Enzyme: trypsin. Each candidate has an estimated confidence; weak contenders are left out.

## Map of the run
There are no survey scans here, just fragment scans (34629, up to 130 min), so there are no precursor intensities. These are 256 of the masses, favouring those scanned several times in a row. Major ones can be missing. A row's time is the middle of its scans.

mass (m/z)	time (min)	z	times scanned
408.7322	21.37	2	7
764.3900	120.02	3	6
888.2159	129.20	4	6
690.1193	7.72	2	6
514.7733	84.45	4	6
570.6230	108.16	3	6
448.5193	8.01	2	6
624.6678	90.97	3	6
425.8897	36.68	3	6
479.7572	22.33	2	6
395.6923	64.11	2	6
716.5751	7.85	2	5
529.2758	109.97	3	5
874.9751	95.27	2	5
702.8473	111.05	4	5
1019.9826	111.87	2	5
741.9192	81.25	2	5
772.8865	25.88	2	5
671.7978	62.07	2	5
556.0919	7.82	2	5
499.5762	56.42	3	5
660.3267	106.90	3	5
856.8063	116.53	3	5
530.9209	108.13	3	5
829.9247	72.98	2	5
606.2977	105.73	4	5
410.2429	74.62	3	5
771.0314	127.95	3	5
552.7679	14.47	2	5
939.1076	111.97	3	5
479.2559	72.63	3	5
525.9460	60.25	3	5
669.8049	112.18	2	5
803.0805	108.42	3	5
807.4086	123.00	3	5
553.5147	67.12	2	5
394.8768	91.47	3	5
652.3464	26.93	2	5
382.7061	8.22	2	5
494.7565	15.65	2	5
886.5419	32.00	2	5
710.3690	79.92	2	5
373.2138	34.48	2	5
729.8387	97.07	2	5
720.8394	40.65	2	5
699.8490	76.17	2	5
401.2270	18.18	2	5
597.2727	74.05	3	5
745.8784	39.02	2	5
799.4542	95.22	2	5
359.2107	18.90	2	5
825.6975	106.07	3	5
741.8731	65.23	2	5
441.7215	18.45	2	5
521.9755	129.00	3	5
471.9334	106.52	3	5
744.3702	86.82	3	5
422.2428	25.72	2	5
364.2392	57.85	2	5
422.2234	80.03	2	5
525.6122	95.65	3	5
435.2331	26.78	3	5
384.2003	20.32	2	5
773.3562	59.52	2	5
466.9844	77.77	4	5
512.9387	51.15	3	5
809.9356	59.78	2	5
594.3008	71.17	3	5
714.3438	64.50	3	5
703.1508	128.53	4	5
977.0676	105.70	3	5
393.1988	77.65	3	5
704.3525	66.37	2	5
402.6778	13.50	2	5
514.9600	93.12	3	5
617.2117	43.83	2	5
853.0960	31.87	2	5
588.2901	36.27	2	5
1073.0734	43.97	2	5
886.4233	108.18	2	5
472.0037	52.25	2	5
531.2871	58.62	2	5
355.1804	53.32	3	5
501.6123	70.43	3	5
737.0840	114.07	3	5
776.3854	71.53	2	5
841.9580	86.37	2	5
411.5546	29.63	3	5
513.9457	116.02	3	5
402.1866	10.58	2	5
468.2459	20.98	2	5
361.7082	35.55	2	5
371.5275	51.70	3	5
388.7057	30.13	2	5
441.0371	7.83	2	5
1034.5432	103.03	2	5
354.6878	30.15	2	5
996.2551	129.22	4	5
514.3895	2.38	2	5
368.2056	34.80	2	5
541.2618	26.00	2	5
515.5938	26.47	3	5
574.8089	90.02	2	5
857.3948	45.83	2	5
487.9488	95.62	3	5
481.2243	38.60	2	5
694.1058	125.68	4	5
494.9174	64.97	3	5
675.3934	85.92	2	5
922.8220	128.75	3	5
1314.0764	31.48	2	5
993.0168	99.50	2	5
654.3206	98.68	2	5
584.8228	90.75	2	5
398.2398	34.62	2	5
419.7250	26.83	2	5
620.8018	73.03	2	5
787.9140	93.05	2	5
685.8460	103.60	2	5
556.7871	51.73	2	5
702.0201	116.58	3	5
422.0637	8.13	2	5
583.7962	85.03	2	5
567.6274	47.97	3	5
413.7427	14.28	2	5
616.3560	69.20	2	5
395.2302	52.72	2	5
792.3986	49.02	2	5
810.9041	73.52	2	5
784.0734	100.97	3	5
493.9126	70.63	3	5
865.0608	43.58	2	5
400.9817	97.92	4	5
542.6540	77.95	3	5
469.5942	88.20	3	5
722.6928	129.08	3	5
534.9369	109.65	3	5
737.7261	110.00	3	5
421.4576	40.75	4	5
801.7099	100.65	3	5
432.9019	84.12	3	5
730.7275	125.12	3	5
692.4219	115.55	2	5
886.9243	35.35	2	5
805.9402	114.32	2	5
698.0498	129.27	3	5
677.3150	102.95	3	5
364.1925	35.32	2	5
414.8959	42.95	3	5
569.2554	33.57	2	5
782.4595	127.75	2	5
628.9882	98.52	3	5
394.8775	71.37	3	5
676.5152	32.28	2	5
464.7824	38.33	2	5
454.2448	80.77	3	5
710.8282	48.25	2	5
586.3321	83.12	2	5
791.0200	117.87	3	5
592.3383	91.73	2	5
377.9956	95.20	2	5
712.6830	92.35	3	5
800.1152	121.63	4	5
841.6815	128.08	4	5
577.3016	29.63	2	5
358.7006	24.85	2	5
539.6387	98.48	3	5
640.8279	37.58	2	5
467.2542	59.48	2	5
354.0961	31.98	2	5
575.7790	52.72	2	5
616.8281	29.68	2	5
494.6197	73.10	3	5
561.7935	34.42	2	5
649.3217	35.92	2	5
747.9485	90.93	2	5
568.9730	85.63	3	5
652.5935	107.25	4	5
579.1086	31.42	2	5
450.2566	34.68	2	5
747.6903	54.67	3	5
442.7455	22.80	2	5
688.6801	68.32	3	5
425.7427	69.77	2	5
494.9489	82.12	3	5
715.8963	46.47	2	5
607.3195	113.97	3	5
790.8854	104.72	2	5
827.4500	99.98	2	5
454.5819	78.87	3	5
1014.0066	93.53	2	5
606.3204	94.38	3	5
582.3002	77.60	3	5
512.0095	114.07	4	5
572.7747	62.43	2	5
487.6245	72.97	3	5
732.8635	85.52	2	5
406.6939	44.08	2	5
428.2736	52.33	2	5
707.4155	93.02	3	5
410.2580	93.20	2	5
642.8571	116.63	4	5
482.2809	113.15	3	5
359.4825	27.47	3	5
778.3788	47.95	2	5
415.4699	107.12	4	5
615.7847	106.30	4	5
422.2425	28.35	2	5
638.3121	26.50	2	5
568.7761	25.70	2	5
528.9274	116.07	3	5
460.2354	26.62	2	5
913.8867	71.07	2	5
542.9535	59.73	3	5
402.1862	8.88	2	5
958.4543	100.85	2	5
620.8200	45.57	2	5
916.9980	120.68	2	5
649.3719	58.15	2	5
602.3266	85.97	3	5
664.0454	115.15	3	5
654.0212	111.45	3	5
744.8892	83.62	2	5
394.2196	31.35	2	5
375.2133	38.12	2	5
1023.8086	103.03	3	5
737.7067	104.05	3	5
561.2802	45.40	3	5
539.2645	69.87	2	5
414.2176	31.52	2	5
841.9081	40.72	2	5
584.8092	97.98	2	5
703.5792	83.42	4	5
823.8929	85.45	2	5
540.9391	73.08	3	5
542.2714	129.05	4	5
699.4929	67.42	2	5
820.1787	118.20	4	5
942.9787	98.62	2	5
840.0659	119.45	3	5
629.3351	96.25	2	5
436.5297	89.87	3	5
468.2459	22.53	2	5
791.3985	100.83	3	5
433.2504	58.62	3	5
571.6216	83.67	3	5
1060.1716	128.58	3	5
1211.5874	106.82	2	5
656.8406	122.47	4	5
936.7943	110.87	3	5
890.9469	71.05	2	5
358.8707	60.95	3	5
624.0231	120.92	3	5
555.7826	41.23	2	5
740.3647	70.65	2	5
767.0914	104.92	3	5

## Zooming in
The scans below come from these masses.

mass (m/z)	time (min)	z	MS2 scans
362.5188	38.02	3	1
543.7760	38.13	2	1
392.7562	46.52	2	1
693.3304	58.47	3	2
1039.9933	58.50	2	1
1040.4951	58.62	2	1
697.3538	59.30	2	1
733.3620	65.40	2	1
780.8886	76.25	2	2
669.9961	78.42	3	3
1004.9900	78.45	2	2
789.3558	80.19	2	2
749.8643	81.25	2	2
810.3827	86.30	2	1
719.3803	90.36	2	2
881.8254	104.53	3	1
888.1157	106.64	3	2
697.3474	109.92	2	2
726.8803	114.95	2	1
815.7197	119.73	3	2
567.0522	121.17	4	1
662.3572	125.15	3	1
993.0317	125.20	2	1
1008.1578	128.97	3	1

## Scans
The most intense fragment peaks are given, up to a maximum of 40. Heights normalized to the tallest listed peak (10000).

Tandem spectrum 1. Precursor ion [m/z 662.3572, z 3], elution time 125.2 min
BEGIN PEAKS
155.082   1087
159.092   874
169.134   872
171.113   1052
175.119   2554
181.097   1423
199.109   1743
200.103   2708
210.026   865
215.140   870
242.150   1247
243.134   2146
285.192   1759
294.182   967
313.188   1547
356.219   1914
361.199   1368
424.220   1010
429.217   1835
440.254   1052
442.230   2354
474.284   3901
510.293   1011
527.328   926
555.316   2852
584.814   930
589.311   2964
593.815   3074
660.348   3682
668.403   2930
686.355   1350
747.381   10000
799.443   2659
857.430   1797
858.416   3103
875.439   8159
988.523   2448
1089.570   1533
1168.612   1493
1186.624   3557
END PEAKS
Candidates, best first:
1. AGALEILMPTIQSADLWR (near certain, 99%)
Peaks accounted for: {"y1": 175.12, "y2": 361.20, "y3": 474.28, "y4": 589.31, "y5": 660.35, "y6": 747.38, "y7": 875.44, "y8": 988.52, "y9": 1089.57, "y10": 1186.62, "y10++": 593.82, "b3": 200.10, "b4": 313.19, "b5": 442.23, "b6": 555.32, "b7": 668.40, "b8": 799.44, "y7-H2O": 857.43, "y7-NH3": 858.42, "y7-H2O++": 429.22, "y10-H2O": 1168.61, "y10-H2O++": 584.81, "b5-H2O": 424.22, "a4": 285.19, "internal PT-CO": 171.11, "internal PT-H2O": 181.10, "internal PT": 199.11, "internal TI": 215.14, "internal IQ": 242.15, "internal LE": 243.13, "internal LEI": 356.22, "internal PTIQ": 440.25, "imm(W)": 159.09}

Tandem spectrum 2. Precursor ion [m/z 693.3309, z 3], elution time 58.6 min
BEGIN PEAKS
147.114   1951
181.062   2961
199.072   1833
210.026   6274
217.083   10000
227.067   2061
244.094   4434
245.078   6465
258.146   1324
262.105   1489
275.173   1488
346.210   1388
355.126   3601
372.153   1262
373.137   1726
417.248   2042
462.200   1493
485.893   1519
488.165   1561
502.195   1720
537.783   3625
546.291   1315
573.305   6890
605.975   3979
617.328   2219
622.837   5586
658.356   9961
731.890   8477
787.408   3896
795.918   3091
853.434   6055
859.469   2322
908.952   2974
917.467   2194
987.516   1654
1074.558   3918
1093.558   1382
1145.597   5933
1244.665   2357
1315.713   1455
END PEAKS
Candidates, best first:
1. DEQDQFAVASQNKAEAAQK (near certain, 99%)
Peaks accounted for: {"y1": 147.11, "y2": 275.17, "y3": 346.21, "y4": 417.25, "y5": 546.29, "y6": 617.33, "y8": 859.47, "y10": 1074.56, "y10++": 537.78, "y11": 1145.60, "y11++": 573.31, "y12": 1244.67, "y12++": 622.84, "y13": 1315.71, "y13++": 658.36, "y14++": 731.89, "y15++": 795.92, "y16++": 853.43, "y17++": 917.47, "b2": 245.08, "b3": 373.14, "b4": 488.17, "y2-NH3": 258.15, "y15-NH3++": 787.41, "y17-NH3++": 908.95, "b2-H2O": 227.07, "b3-H2O": 355.13, "a2": 217.08, "internal QD": 244.09, "internal QDQ": 372.15, "internal DQFA": 462.20}

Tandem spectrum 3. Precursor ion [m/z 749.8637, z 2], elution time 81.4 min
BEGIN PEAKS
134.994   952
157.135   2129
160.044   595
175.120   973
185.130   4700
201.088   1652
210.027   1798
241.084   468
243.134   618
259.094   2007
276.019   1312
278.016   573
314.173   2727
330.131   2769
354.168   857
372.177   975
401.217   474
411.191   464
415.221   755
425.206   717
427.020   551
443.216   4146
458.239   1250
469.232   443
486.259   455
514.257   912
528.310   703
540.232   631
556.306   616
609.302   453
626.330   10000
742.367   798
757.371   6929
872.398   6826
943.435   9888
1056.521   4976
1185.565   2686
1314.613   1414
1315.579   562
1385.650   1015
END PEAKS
Candidates, best first:
1. IAEELADMPAGPER (near certain, 99%)
Peaks accounted for: {"y1": 175.12, "y3": 401.22, "y4": 458.24, "y6": 626.33, "y7": 757.37, "y8": 872.40, "y9": 943.44, "y10": 1056.52, "y11": 1185.57, "y12": 1314.61, "y13": 1385.65, "b2": 185.13, "b3": 314.17, "b4": 443.22, "b5": 556.31, "b7": 742.37, "y6-NH3": 609.30, "b4-H2O": 425.21, "a2": 157.14, "a4": 415.22, "a5": 528.31, "internal AE": 201.09, "internal EE-H2O": 241.08, "internal EL": 243.13, "internal EE": 259.09, "internal AEE": 330.13, "internal EEL-H2O": 354.17, "internal EEL": 372.18}

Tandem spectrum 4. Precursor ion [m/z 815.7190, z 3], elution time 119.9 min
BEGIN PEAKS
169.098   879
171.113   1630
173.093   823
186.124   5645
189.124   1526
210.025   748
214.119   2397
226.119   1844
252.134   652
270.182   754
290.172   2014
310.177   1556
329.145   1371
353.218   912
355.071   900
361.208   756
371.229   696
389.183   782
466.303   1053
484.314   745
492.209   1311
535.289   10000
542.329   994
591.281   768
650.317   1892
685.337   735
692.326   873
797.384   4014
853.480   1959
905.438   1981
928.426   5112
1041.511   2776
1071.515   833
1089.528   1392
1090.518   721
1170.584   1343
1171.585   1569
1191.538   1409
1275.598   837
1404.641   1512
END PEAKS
Candidates, best first:
1. NVDYVKDAPSWEIMFDPQYK (near certain, 99%)
Peaks accounted for: {"y2": 310.18, "y4": 535.29, "y5": 650.32, "y6": 797.38, "y7": 928.43, "y8": 1041.51, "b2": 214.12, "b3": 329.15, "b4": 492.21, "b5": 591.28, "b8": 905.44, "b10": 1089.53, "b11": 1275.60, "b12": 1404.64, "b10-H2O": 1071.52, "a2": 186.12, "internal AP": 169.10, "internal PQ": 226.12, "internal PQY": 389.18}

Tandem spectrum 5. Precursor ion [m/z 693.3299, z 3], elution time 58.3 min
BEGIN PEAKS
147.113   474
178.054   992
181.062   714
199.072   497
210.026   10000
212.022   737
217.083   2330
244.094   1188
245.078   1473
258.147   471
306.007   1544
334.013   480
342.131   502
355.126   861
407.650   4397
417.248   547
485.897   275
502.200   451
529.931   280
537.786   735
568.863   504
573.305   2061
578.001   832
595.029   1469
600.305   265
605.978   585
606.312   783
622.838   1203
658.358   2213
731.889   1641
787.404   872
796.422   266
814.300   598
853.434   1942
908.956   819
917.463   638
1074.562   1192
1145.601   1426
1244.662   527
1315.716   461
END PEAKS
Same precursor as scan 2 and at about the same time. The peaks in common include that scan's y11++, y12, y12++, y13, y13++, y14++, y16++ and y17++.
Candidates, best first:
1. DEQDQFAVASQNKAEAAQK (near certain, 99%)
Peaks accounted for: {"y1": 147.11, "y4": 417.25, "y10": 1074.56, "y10++": 537.79, "y11": 1145.60, "y11++": 573.31, "y12": 1244.66, "y12++": 622.84, "y13": 1315.72, "y13++": 658.36, "y14++": 731.89, "y16++": 853.43, "y17++": 917.46, "b2": 245.08, "y2-NH3": 258.15, "y6-NH3": 600.31, "y15-NH3++": 787.40, "y17-NH3++": 908.96, "b3-H2O": 355.13, "a2": 217.08, "internal QD": 244.09}

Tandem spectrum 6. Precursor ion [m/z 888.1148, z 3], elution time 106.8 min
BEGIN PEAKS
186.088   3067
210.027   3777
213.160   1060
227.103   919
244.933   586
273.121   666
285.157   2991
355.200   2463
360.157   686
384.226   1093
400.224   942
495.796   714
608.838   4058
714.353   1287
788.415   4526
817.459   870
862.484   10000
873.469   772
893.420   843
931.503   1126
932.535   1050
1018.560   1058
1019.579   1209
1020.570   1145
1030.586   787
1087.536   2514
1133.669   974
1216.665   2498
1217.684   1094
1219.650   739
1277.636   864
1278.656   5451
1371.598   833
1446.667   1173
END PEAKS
Candidates, best first:
1. ANITC(+57.02)NKN(+0.98)GIPFDPEKPFVTSGVR (likely, 75%)
2. ANITC(+57.02)N(+0.98)KNGIPFDPEKPFVTSGVR (long shot, 15%)
Peaks accounted for, taking the likeliest candidate: {"y8": 862.48, "y9++": 495.80, "y11": 1216.67, "y11++": 608.84, "y14++": 788.42, "y16++": 873.47, "b2": 186.09, "b4": 400.22, "b10": 1087.54, "b13": 1446.67, "internal PE": 227.10, "internal PEK": 355.20, "internal PFD": 360.16, "internal PFDPEK": 714.35}

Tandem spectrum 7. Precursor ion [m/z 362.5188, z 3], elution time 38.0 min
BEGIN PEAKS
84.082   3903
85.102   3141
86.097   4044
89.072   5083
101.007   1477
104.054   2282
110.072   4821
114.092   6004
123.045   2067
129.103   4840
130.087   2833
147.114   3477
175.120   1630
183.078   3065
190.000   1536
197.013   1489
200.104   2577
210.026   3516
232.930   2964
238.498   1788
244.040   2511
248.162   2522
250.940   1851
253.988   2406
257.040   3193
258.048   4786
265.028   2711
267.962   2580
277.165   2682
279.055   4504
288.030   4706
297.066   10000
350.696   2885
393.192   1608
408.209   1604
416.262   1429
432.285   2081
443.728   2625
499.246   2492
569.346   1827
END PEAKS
Candidates, best first:
1. AQADMHALTK (near certain, 99%)
Peaks accounted for: {"y1": 147.11, "y2": 248.16, "y4": 432.29, "y5": 569.35, "y6++": 350.70, "y7++": 408.21, "y8++": 443.73, "b2": 200.10, "y1-H2O": 129.10, "y1-NH3": 130.09, "y9-NH3++": 499.25, "b2-NH3": 183.08, "imm(K-NH3)": 84.08, "imm(L/I)": 86.10, "imm(M)": 104.05, "imm(H)": 110.07}

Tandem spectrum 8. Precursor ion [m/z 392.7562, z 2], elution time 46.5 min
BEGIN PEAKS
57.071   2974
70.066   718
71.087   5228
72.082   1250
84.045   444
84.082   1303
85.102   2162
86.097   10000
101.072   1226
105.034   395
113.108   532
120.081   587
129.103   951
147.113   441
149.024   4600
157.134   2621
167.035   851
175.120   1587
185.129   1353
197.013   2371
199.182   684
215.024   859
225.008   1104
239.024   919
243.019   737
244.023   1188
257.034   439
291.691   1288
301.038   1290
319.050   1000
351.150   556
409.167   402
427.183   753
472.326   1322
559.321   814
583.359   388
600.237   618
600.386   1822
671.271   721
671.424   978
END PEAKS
Candidates, best first:
1. LAQALIR (very likely, 95%)
Peaks accounted for: {"y1": 175.12, "y4": 472.33, "y5": 600.39, "y6": 671.42, "b2": 185.13, "y5-NH3": 583.36, "a2": 157.13, "imm(Q-NH3)": 84.05, "imm(L/I)": 86.10, "imm(Q)": 101.07}

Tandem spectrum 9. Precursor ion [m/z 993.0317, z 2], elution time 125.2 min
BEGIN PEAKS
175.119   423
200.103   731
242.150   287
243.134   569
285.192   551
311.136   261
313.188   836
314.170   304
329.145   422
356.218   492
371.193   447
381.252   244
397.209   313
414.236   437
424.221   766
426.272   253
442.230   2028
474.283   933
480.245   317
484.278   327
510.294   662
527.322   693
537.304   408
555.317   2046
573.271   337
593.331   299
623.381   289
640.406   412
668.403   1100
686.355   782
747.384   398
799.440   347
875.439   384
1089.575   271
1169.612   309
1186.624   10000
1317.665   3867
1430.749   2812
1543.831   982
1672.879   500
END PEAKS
The same neutral mass as scan 1, in a different charge state and at about the same time. Shared peaks include that scan's b7, b8, y1, y3, y6, y7, y9 and y10.
Candidates, best first:
1. AGALEILMPTIQSADLWR (near certain, 99%)
Peaks accounted for: {"y1": 175.12, "y3": 474.28, "y6": 747.38, "y7": 875.44, "y9": 1089.58, "y10": 1186.62, "y11": 1317.67, "y12": 1430.75, "y13": 1543.83, "y14": 1672.88, "b3": 200.10, "b4": 313.19, "b5": 442.23, "b6": 555.32, "b7": 668.40, "b8": 799.44, "b5-H2O": 424.22, "b6-H2O": 537.30, "a4": 285.19, "a5": 414.24, "a6": 527.32, "a7": 640.41, "internal IQ": 242.15, "internal LE": 243.13, "internal ALE": 314.17, "internal LEI": 356.22, "internal GALE": 371.19}

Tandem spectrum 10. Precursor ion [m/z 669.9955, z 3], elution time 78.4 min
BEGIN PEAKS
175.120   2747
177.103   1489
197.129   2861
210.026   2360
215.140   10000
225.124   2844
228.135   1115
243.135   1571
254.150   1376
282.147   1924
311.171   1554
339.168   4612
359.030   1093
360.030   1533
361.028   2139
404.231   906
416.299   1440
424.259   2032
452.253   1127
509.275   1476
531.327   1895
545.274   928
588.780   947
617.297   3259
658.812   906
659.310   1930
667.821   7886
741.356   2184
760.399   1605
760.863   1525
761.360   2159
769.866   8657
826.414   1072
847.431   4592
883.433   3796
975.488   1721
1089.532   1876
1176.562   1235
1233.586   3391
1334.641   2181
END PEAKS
Candidates, best first:
1. ELGGLGFTGSNQSNDDLKR (near certain, 99%)
Peaks accounted for: {"y1": 175.12, "y3": 416.30, "y4": 531.33, "y6": 760.40, "y7": 847.43, "y8": 975.49, "y9": 1089.53, "y9++": 545.27, "y10": 1176.56, "y10++": 588.78, "y11": 1233.59, "y11++": 617.30, "y12": 1334.64, "y12++": 667.82, "y13++": 741.36, "y14++": 769.87, "y15++": 826.41, "y17++": 883.43, "b2": 243.14, "y12-H2O++": 658.81, "y12-NH3++": 659.31, "y14-H2O++": 760.86, "y14-NH3++": 761.36, "b2-H2O": 225.12, "b3-H2O": 282.15, "b4-H2O": 339.17, "b5-H2O": 452.25, "b6-H2O": 509.28, "a2": 215.14, "internal LGG": 228.14}

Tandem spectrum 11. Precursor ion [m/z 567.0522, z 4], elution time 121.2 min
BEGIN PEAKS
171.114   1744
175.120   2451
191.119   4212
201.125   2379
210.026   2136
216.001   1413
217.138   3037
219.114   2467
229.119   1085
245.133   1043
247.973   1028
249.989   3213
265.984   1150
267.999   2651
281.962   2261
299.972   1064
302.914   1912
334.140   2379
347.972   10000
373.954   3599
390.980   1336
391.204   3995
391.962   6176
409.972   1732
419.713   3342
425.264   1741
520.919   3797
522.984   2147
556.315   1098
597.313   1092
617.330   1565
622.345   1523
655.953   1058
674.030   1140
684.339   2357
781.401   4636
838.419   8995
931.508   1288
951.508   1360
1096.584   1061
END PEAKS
Candidates, best first:
1. FADILAAHNITFIGPSGDHIR (very likely, 90%)
Peaks accounted for: {"y1": 175.12, "y3": 425.26, "y5": 597.31, "y6": 684.34, "y7": 781.40, "y7++": 391.20, "y8": 838.42, "y8++": 419.71, "y9": 951.51, "b2": 219.11, "b3": 334.14, "a2": 191.12}

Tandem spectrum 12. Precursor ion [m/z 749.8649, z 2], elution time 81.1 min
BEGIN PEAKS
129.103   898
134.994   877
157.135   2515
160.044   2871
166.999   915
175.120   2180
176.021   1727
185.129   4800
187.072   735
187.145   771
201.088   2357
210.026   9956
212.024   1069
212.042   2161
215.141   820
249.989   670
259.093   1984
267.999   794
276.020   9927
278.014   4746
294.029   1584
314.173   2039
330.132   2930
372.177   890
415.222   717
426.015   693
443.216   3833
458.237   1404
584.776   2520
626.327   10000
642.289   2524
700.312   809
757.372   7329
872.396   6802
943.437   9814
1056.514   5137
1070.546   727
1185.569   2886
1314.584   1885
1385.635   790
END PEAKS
Same precursor as scan 3 and at about the same time. Shared peaks include that scan's y6, y7, y8, y9, y10, y11, y12 and y13.
Candidates, best first:
1. IAEELADMPAGPER (near certain, 99%)
Peaks accounted for: {"y1": 175.12, "y4": 458.24, "y6": 626.33, "y7": 757.37, "y8": 872.40, "y9": 943.44, "y10": 1056.51, "y11": 1185.57, "y12": 1314.58, "y13": 1385.64, "b2": 185.13, "b3": 314.17, "b4": 443.22, "y11-NH3++": 584.78, "a2": 157.14, "a4": 415.22, "internal AD": 187.07, "internal AE": 201.09, "internal EE": 259.09, "internal AEE": 330.13, "internal EEL": 372.18}

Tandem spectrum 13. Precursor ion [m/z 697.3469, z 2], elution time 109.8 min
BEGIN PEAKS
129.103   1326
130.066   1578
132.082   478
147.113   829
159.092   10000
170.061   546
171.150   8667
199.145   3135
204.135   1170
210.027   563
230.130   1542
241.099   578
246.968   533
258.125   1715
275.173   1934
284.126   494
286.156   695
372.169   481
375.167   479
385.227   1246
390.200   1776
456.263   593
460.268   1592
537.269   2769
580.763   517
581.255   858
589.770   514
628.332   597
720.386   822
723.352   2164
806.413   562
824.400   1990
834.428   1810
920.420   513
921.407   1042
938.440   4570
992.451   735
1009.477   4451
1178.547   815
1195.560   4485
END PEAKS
Candidates, best first:
1. VVWANTWFDAGK (near certain, 99%)
Peaks accounted for: {"y1": 147.11, "y2": 204.14, "y3": 275.17, "y4": 390.20, "y5": 537.27, "y6": 723.35, "y7": 824.40, "y8": 938.44, "y9": 1009.48, "y10": 1195.56, "b2": 199.15, "b3": 385.23, "b4": 456.26, "y1-H2O": 129.10, "y8-NH3": 921.41, "y9-NH3": 992.45, "y10-NH3++": 589.77, "a2": 171.15, "internal WA-CO": 230.13, "internal WA": 258.13, "internal VW": 286.16, "internal WAN": 372.17, "imm(W)": 159.09}

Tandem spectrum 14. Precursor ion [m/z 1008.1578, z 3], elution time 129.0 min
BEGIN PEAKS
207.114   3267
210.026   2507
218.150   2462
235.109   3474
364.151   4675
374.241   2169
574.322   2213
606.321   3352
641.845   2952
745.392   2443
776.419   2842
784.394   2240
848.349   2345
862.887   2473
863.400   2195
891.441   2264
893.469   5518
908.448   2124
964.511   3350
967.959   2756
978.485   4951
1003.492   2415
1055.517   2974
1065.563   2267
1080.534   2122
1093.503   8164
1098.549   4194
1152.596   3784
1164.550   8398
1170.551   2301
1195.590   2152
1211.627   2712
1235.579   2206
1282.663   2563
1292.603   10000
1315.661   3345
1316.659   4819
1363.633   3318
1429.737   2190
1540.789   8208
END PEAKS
Candidates, best first:
1. GAGLDDAAINTVIAFTEAGAADSDTTAENLK (near certain, 99%)
Peaks accounted for: {"y3": 374.24, "y5": 574.32, "y7": 776.42, "y8": 891.44, "y9": 978.49, "y10": 1093.50, "y11": 1164.55, "y12": 1235.58, "y13": 1292.60, "y14": 1363.63, "b9": 784.39, "b12": 1098.55, "b13": 1211.63, "b14": 1282.66, "b15": 1429.74, "y20-H2O++": 1003.49, "b12-H2O": 1080.53}

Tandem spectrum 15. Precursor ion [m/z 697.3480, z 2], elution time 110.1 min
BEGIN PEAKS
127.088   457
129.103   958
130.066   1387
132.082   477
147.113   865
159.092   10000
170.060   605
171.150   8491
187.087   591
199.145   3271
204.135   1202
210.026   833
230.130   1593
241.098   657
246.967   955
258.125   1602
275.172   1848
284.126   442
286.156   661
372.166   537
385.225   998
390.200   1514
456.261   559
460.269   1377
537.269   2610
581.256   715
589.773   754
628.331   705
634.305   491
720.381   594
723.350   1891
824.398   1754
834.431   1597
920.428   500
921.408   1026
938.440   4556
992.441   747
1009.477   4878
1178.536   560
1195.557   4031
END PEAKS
The same precursor as scan 13 and at about the same time. Recurring here: scan 13's y3, y4, y5, y6, y7, y8, y9 and y10.
Candidates, best first:
1. VVWANTWFDAGK (near certain, 99%)
Peaks accounted for: {"y1": 147.11, "y2": 204.14, "y3": 275.17, "y4": 390.20, "y5": 537.27, "y6": 723.35, "y7": 824.40, "y8": 938.44, "y9": 1009.48, "y10": 1195.56, "b2": 199.15, "b3": 385.23, "b4": 456.26, "y1-H2O": 129.10, "y8-H2O": 920.43, "y8-NH3": 921.41, "y10-NH3": 1178.54, "y10-NH3++": 589.77, "a2": 171.15, "internal WA-CO": 230.13, "internal WA": 258.13, "internal VW": 286.16, "internal WAN": 372.17, "imm(W)": 159.09}

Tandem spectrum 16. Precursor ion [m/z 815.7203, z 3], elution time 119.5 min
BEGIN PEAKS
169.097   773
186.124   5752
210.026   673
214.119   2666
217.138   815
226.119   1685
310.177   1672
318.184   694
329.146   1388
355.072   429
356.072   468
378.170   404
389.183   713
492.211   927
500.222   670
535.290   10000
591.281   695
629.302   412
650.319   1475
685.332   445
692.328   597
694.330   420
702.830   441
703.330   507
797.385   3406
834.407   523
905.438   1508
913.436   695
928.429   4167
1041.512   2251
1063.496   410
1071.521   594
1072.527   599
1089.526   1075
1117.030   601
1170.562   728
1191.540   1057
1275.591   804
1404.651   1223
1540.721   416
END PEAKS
Same precursor as scan 4 and at about the same time. Shared peaks include that scan's b10, b12, y2, y4, y5, y6, y7 and y8.
Candidates, best first:
1. NVDYVKDAPSWEIMFDPQYK (near certain, 99%)
Peaks accounted for: {"y2": 310.18, "y4": 535.29, "y5": 650.32, "y6": 797.39, "y7": 928.43, "y8": 1041.51, "y9": 1170.56, "y12": 1540.72, "b2": 214.12, "b3": 329.15, "b4": 492.21, "b5": 591.28, "b7": 834.41, "b8": 905.44, "b10": 1089.53, "b12": 1404.65, "b12++": 702.83, "b10-H2O": 1071.52, "b11-H2O++": 629.30, "a2": 186.12, "internal AP": 169.10, "internal PQ": 226.12, "internal VDY": 378.17, "internal PQY": 389.18, "b12++ iso1": 703.33, "b10-H2O iso1": 1072.53}

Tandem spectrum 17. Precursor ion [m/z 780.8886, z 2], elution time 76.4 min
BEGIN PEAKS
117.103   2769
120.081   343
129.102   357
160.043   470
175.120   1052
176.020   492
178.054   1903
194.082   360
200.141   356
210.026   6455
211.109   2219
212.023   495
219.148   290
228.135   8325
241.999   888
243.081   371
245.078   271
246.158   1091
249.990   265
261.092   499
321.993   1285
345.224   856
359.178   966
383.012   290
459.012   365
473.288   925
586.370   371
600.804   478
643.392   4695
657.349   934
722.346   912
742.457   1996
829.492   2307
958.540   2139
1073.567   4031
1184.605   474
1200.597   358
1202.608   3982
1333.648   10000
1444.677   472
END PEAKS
Candidates, best first:
1. VQMEDESVGLQVAR (near certain, 99%)
Peaks accounted for: {"y1": 175.12, "y2": 246.16, "y3": 345.22, "y4": 473.29, "y5": 586.37, "y6": 643.39, "y7": 742.46, "y8": 829.49, "y9": 958.54, "y10": 1073.57, "y11": 1202.61, "y12": 1333.65, "b2": 228.14, "b3": 359.18, "y11-H2O": 1184.61, "y13-NH3": 1444.68, "y13-H2O++": 722.35, "b2-NH3": 211.11, "a2": 200.14, "internal ME-H2O": 243.08, "internal ED": 245.08, "internal ME": 261.09}

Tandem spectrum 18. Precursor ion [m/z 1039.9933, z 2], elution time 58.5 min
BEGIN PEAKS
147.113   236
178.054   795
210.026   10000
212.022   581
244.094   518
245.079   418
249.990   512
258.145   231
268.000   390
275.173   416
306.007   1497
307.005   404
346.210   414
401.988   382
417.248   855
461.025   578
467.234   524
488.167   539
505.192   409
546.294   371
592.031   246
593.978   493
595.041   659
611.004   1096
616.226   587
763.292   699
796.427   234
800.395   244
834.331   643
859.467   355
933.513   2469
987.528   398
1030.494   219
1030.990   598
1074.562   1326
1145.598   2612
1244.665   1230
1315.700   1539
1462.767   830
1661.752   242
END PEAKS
Candidates, best first:
1. DEQDQFAVASQNKAEAAQK at M+1 (near certain, 99%)
Peaks accounted for: {"y1": 147.11, "y2": 275.17, "y3": 346.21, "y4": 417.25, "y5": 546.29, "y8": 859.47, "y9": 987.53, "y10": 1074.56, "y11": 1145.60, "y12": 1244.67, "y13": 1315.70, "y14": 1462.77, "b2": 245.08, "b4": 488.17, "b5": 616.23, "b6": 763.29, "b7": 834.33, "b15": 1661.75, "y2-NH3": 258.15, "precursor-H2O++": 1030.49, "precursor-NH3++": 1030.99, "internal QD": 244.09}

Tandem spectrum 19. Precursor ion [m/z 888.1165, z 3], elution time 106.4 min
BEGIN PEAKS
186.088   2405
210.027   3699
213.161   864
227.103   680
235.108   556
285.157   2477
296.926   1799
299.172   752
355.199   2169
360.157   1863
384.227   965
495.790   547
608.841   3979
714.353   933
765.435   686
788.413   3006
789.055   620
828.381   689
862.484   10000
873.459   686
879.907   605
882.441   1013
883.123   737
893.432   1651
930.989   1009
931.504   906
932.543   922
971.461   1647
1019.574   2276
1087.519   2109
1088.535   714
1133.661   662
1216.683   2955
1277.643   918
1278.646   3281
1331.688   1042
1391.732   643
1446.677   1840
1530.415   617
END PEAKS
Candidates, best first:
1. ANITC(+57.02)NKN(+0.98)GIPFDPEKPFVTSGVR (very likely, 85%)
2. another sequence or form (long shot, 15%)
Peaks accounted for: {"y7": 765.44, "y8": 862.48, "y9++": 495.79, "y11": 1216.68, "y11++": 608.84, "y12": 1331.69, "y14++": 788.41, "y16++": 873.46, "y17++": 930.99, "b2": 186.09, "b3": 299.17, "b10": 1087.52, "b13": 1446.68, "b15-NH3++": 828.38, "precursor-NH3+++": 882.44, "internal PE": 227.10, "internal PEK": 355.20, "internal PFD": 360.16, "internal PFDPEK": 714.35}

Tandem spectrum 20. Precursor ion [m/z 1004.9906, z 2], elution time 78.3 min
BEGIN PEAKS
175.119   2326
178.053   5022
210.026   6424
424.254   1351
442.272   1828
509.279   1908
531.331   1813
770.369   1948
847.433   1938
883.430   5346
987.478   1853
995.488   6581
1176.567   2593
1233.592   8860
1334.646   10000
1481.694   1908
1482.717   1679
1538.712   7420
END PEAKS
Candidates, best first:
1. ELGGLGFTGSNQSNDDLKR at M+1 (near certain, 99%)
Peaks accounted for: {"y1": 175.12, "y4": 531.33, "y7": 847.43, "y10": 1176.57, "y11": 1233.59, "y12": 1334.65, "y13": 1481.69, "y14": 1538.71, "y17++": 883.43, "b6-H2O": 509.28, "precursor-H2O++": 995.49}

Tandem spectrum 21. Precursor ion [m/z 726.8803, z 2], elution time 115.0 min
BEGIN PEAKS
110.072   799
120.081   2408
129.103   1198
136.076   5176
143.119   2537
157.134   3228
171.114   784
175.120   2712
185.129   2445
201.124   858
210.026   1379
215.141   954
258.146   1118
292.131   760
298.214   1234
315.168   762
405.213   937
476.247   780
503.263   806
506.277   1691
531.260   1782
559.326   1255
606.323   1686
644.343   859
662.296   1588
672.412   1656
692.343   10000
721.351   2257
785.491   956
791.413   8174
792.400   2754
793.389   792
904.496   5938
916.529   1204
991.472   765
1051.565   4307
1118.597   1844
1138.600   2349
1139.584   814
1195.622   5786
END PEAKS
Candidates, best first:
1. SGIGSFLVGESLMR (near certain, 99%)
Peaks accounted for: {"y1": 175.12, "y4": 506.28, "y6": 692.34, "y7": 791.41, "y8": 904.50, "y9": 1051.57, "y10": 1138.60, "y11": 1195.62, "b3": 258.15, "b4": 315.17, "b6-H2O": 531.26, "b7-H2O": 644.34, "internal GI-CO": 143.12, "internal GI": 171.11, "internal SL": 201.12, "internal GSF": 292.13, "internal IGSF": 405.21, "imm(F)": 120.08}

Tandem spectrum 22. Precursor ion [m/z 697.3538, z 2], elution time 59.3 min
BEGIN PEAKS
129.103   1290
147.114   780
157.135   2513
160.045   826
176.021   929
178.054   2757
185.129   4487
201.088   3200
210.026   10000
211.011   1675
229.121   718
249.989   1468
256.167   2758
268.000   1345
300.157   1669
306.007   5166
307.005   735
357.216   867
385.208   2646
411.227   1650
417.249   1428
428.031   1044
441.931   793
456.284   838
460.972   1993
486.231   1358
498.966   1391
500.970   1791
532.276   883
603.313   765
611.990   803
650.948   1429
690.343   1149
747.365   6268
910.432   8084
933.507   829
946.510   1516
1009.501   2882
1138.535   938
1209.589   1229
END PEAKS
Candidates, best first:
1. ALAEVYGSADAQAK (near certain, 99%)
Peaks accounted for: {"y1": 147.11, "y4": 417.25, "y5": 532.28, "y6": 603.31, "y7": 690.34, "y8": 747.37, "y9": 910.43, "y10": 1009.50, "y11": 1138.54, "y12": 1209.59, "b2": 185.13, "b3": 256.17, "b4": 385.21, "y1-H2O": 129.10, "a2": 157.14, "a4": 357.22, "internal AE": 201.09, "internal EV": 229.12, "internal AEV": 300.16}

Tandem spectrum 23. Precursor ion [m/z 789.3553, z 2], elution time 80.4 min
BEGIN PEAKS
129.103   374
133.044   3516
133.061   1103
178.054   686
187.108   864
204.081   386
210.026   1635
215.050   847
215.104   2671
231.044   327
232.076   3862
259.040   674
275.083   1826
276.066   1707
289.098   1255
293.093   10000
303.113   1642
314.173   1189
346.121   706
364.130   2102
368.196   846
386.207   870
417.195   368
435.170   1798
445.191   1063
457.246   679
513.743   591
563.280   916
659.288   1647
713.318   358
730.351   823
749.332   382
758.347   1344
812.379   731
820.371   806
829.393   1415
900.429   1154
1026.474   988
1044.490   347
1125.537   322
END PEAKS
Candidates, best first:
1. DVVC(+57.02)QGVAAGSVAAC(+57.02)N (near certain, 99%)
Peaks accounted for: {"y1": 133.06, "y2": 293.09, "y3": 364.13, "y4": 435.17, "y8": 749.33, "y9": 820.37, "b2": 215.10, "b3": 314.17, "b6": 659.29, "b7": 758.35, "b8": 829.39, "b9": 900.43, "b11": 1044.49, "y2-H2O": 275.08, "y2-NH3": 276.07, "y3-H2O": 346.12, "b8-NH3": 812.38, "b11-H2O": 1026.47, "b12-H2O": 1125.54, "a2": 187.11, "internal AC(+57.02)-CO": 204.08, "internal AC(+57.02)": 232.08, "internal C(+57.02)Q": 289.10, "internal AAC(+57.02)": 303.11, "internal VC(+57.02)QG": 445.19, "imm(C(cam))": 133.04}

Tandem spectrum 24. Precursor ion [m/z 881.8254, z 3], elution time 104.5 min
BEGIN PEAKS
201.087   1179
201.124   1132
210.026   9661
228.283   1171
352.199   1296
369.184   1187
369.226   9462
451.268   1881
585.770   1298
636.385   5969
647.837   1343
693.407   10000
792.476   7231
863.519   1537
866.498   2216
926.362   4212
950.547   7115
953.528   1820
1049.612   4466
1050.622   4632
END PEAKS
Candidates, best first:
1. VTPVDDKLVVSPADGVVSAVGPAVPPR at M+2 (very likely, 90%)
Peaks accounted for: {"y3": 369.23, "y6": 636.39, "y7": 693.41, "y8": 792.48, "y9": 863.52, "y10": 950.55, "y11": 1049.61, "b2": 201.12, "y3-NH3": 352.20, "y4-NH3": 451.27, "y11 iso1": 1050.62}

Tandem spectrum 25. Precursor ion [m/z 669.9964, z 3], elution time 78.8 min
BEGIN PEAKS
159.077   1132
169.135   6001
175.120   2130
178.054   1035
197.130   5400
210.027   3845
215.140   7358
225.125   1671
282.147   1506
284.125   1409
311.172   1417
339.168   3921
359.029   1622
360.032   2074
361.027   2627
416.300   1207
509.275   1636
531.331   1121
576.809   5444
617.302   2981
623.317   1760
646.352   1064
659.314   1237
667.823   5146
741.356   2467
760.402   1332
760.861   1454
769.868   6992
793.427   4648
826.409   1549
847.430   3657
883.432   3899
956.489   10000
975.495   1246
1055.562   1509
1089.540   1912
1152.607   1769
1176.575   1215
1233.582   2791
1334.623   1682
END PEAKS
The same precursor as scan 10 and at about the same time. The peaks in common include scan 10's y11, y11++, y12, y12++, y13++, y14++, y15++ and y17++.
Candidates, best first:
1. ELGGLGFTGSNQSNDDLKR (near certain, 99%)
Peaks accounted for: {"y1": 175.12, "y3": 416.30, "y4": 531.33, "y5": 646.35, "y6": 760.40, "y7": 847.43, "y8": 975.50, "y9": 1089.54, "y10": 1176.58, "y11": 1233.58, "y11++": 617.30, "y12": 1334.62, "y12++": 667.82, "y13++": 741.36, "y14++": 769.87, "y15++": 826.41, "y17++": 883.43, "y12-NH3++": 659.31, "y14-H2O++": 760.86, "b2-H2O": 225.13, "b3-H2O": 282.15, "b4-H2O": 339.17, "b6-H2O": 509.28, "a2": 215.14, "internal TG": 159.08}

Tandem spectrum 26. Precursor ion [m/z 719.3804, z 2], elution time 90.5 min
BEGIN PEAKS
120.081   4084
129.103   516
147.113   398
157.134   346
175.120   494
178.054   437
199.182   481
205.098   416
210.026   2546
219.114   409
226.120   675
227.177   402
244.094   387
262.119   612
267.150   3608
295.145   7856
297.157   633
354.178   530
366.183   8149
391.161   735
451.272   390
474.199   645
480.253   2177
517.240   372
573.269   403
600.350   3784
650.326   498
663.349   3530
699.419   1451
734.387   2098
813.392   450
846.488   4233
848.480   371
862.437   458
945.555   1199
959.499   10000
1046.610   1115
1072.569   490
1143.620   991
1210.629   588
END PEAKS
Candidates, best first:
1. FFALPQAPQQYK (near certain, 99%)
Peaks accounted for: {"y1": 147.11, "y5": 663.35, "y6": 734.39, "y8": 959.50, "y8++": 480.25, "y10": 1143.62, "b2": 295.15, "b3": 366.18, "y1-H2O": 129.10, "a2": 267.15, "internal FA": 219.11, "internal PQ": 226.12, "internal PQA": 297.16, "internal PQQ": 354.18, "internal PQQY": 517.24, "internal PQAPQQ": 650.33, "imm(F)": 120.08}

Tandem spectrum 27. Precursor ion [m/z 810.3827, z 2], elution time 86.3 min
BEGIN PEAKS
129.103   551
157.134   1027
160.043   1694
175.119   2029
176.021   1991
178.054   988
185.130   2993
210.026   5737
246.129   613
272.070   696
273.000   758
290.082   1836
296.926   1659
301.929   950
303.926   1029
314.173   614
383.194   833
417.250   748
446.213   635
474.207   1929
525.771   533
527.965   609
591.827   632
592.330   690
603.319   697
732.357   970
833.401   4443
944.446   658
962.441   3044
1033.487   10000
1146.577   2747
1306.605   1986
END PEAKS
Candidates, best first:
1. LAEC(+57.02)IAETEADIER (near certain, 99%)
Peaks accounted for: {"y1": 175.12, "y3": 417.25, "y5": 603.32, "y6": 732.36, "y7": 833.40, "y8": 962.44, "y9": 1033.49, "y10": 1146.58, "y11": 1306.61, "b2": 185.13, "b3": 314.17, "b4": 474.21, "y8-H2O": 944.45, "a2": 157.13, "a4": 446.21, "internal EC(+57.02)-H2O": 272.07, "internal EC(+57.02)": 290.08}

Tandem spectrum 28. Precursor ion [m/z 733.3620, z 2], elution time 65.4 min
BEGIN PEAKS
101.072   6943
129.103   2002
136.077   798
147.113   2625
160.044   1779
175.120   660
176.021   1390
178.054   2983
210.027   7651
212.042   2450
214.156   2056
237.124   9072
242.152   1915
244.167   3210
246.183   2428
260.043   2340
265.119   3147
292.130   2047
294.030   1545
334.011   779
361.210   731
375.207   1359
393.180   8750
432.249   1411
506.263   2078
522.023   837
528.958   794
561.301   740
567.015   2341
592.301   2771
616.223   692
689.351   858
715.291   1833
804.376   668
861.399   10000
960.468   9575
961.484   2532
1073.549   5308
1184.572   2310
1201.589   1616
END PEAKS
Candidates, best first:
1. TYQIVGDQEADVK (near certain, 99%)
Peaks accounted for: {"y1": 147.11, "y2": 246.18, "y3": 361.21, "y4": 432.25, "y6": 689.35, "y7": 804.38, "y8": 861.40, "y9": 960.47, "y10": 1073.55, "b2": 265.12, "b3": 393.18, "b4": 506.26, "y1-H2O": 129.10, "y11-H2O++": 592.30, "a2": 237.12, "internal QI-CO": 214.16, "internal QI": 242.15, "internal YQ": 292.13, "imm(Q)": 101.07, "imm(Y)": 136.08}

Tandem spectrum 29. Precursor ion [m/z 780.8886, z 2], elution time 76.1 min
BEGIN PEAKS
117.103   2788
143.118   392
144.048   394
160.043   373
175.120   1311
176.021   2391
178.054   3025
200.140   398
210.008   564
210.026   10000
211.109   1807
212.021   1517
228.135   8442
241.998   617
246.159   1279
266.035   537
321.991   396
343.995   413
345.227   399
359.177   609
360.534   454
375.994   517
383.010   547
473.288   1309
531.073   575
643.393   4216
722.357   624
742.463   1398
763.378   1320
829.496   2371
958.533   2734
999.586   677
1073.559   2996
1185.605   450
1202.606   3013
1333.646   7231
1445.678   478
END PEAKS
The same precursor as scan 17 and at about the same time. Recurring here: that scan's y4, y6, y7, y8, y9, y10, y11 and y12.
Candidates, best first:
1. VQMEDESVGLQVAR (near certain, 99%)
Peaks accounted for: {"y1": 175.12, "y2": 246.16, "y3": 345.23, "y4": 473.29, "y6": 643.39, "y7": 742.46, "y8": 829.50, "y9": 958.53, "y10": 1073.56, "y11": 1202.61, "y12": 1333.65, "b2": 228.14, "b3": 359.18, "y13-H2O++": 722.36, "b2-NH3": 211.11, "a2": 200.14}

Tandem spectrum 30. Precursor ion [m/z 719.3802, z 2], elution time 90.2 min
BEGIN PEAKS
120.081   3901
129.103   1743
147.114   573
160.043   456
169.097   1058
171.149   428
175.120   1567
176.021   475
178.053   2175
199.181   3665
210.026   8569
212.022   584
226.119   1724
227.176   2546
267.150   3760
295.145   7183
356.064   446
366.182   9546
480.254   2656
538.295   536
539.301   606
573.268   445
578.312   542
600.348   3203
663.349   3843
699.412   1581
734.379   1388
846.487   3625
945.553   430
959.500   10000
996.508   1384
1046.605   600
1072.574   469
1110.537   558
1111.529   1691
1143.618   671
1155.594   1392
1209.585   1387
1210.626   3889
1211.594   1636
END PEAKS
Same precursor as scan 26 and at about the same time. Recurring here: that scan's b2, b3, y1, y5, y6, y8, y8++ and y10.
Candidates, best first:
1. FFALPQAPQQYK (near certain, 99%)
Peaks accounted for: {"y1": 147.11, "y5": 663.35, "y6": 734.38, "y8": 959.50, "y8++": 480.25, "y9": 1072.57, "y10": 1143.62, "b2": 295.15, "b3": 366.18, "y1-H2O": 129.10, "a2": 267.15, "internal AP": 169.10, "internal PQ": 226.12, "imm(F)": 120.08}

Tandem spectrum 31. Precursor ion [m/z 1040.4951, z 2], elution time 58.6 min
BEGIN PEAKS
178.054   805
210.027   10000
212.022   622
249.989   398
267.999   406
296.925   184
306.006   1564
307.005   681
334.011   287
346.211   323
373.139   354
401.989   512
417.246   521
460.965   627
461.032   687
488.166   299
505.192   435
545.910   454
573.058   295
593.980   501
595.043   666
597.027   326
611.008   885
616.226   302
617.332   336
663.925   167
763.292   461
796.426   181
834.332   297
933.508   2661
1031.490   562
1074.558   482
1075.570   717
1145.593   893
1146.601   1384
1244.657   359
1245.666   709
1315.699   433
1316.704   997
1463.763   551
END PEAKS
Candidates, best first:
1. DEQDQFAVASQNKAEAAQK at M+2 (near certain, 99%)
Peaks accounted for: {"y3": 346.21, "y4": 417.25, "y6": 617.33, "y10": 1074.56, "y11": 1145.59, "y12": 1244.66, "y13": 1315.70, "b3": 373.14, "b4": 488.17, "b5": 616.23, "b6": 763.29, "b7": 834.33, "y10 iso1": 1075.57, "y11 iso1": 1146.60, "y12 iso1": 1245.67, "y13 iso1": 1316.70}

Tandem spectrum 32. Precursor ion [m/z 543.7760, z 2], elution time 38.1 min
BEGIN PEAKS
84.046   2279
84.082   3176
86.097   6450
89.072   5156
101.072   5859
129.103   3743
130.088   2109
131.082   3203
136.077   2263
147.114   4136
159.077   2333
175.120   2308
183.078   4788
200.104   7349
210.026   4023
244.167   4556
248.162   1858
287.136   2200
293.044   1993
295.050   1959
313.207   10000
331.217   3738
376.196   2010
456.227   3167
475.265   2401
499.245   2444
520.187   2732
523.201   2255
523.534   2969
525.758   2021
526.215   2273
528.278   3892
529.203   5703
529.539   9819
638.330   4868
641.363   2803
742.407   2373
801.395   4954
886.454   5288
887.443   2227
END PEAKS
Candidates, best first:
1. AQADMHALTK at M+1 (toss-up, 45%)
2. another sequence or form (toss-up, 55%)
Peaks accounted for: {"y1": 147.11, "y2": 248.16, "y8": 886.45, "b2": 200.10, "y1-H2O": 129.10, "y1-NH3": 130.09, "y9-NH3++": 499.25, "b2-NH3": 183.08, "imm(Q-NH3)": 84.05, "imm(K-NH3)": 84.08, "imm(L/I)": 86.10, "imm(Q)": 101.07}

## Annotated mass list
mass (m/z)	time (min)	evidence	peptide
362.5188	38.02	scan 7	AQADMHALTK
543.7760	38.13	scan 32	AQADMHALTK at M+1 (only a guess)
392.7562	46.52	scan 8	LAQALIR
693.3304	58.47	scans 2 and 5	DEQDQFAVASQNKAEAAQK
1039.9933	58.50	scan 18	DEQDQFAVASQNKAEAAQK at M+1
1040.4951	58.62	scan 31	DEQDQFAVASQNKAEAAQK at M+2
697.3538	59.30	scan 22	ALAEVYGSADAQAK
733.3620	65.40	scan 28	TYQIVGDQEADVK
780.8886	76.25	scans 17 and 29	VQMEDESVGLQVAR
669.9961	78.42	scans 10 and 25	ELGGLGFTGSNQSNDDLKR
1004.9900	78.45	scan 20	ELGGLGFTGSNQSNDDLKR at M+1
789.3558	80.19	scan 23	DVVC(+57.02)QGVAAGSVAAC(+57.02)N
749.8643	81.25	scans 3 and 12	IAEELADMPAGPER
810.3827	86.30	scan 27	LAEC(+57.02)IAETEADIER
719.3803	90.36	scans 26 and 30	FFALPQAPQQYK
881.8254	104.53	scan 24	VTPVDDKLVVSPADGVVSAVGPAVPPR at M+2
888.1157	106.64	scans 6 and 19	ANITC(+57.02)NKN(+0.98)GIPFDPEKPFVTSGVR
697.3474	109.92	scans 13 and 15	VVWANTWFDAGK
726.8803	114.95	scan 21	SGIGSFLVGESLMR
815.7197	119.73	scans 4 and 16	NVDYVKDAPSWEIMFDPQYK
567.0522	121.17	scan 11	FADILAAHNITFIGPSGDHIR
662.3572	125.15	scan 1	AGALEILMPTIQSADLWR
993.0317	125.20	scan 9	AGALEILMPTIQSADLWR
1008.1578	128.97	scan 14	GAGLDDAAINTVIAFTEAGAADSDTTAENLK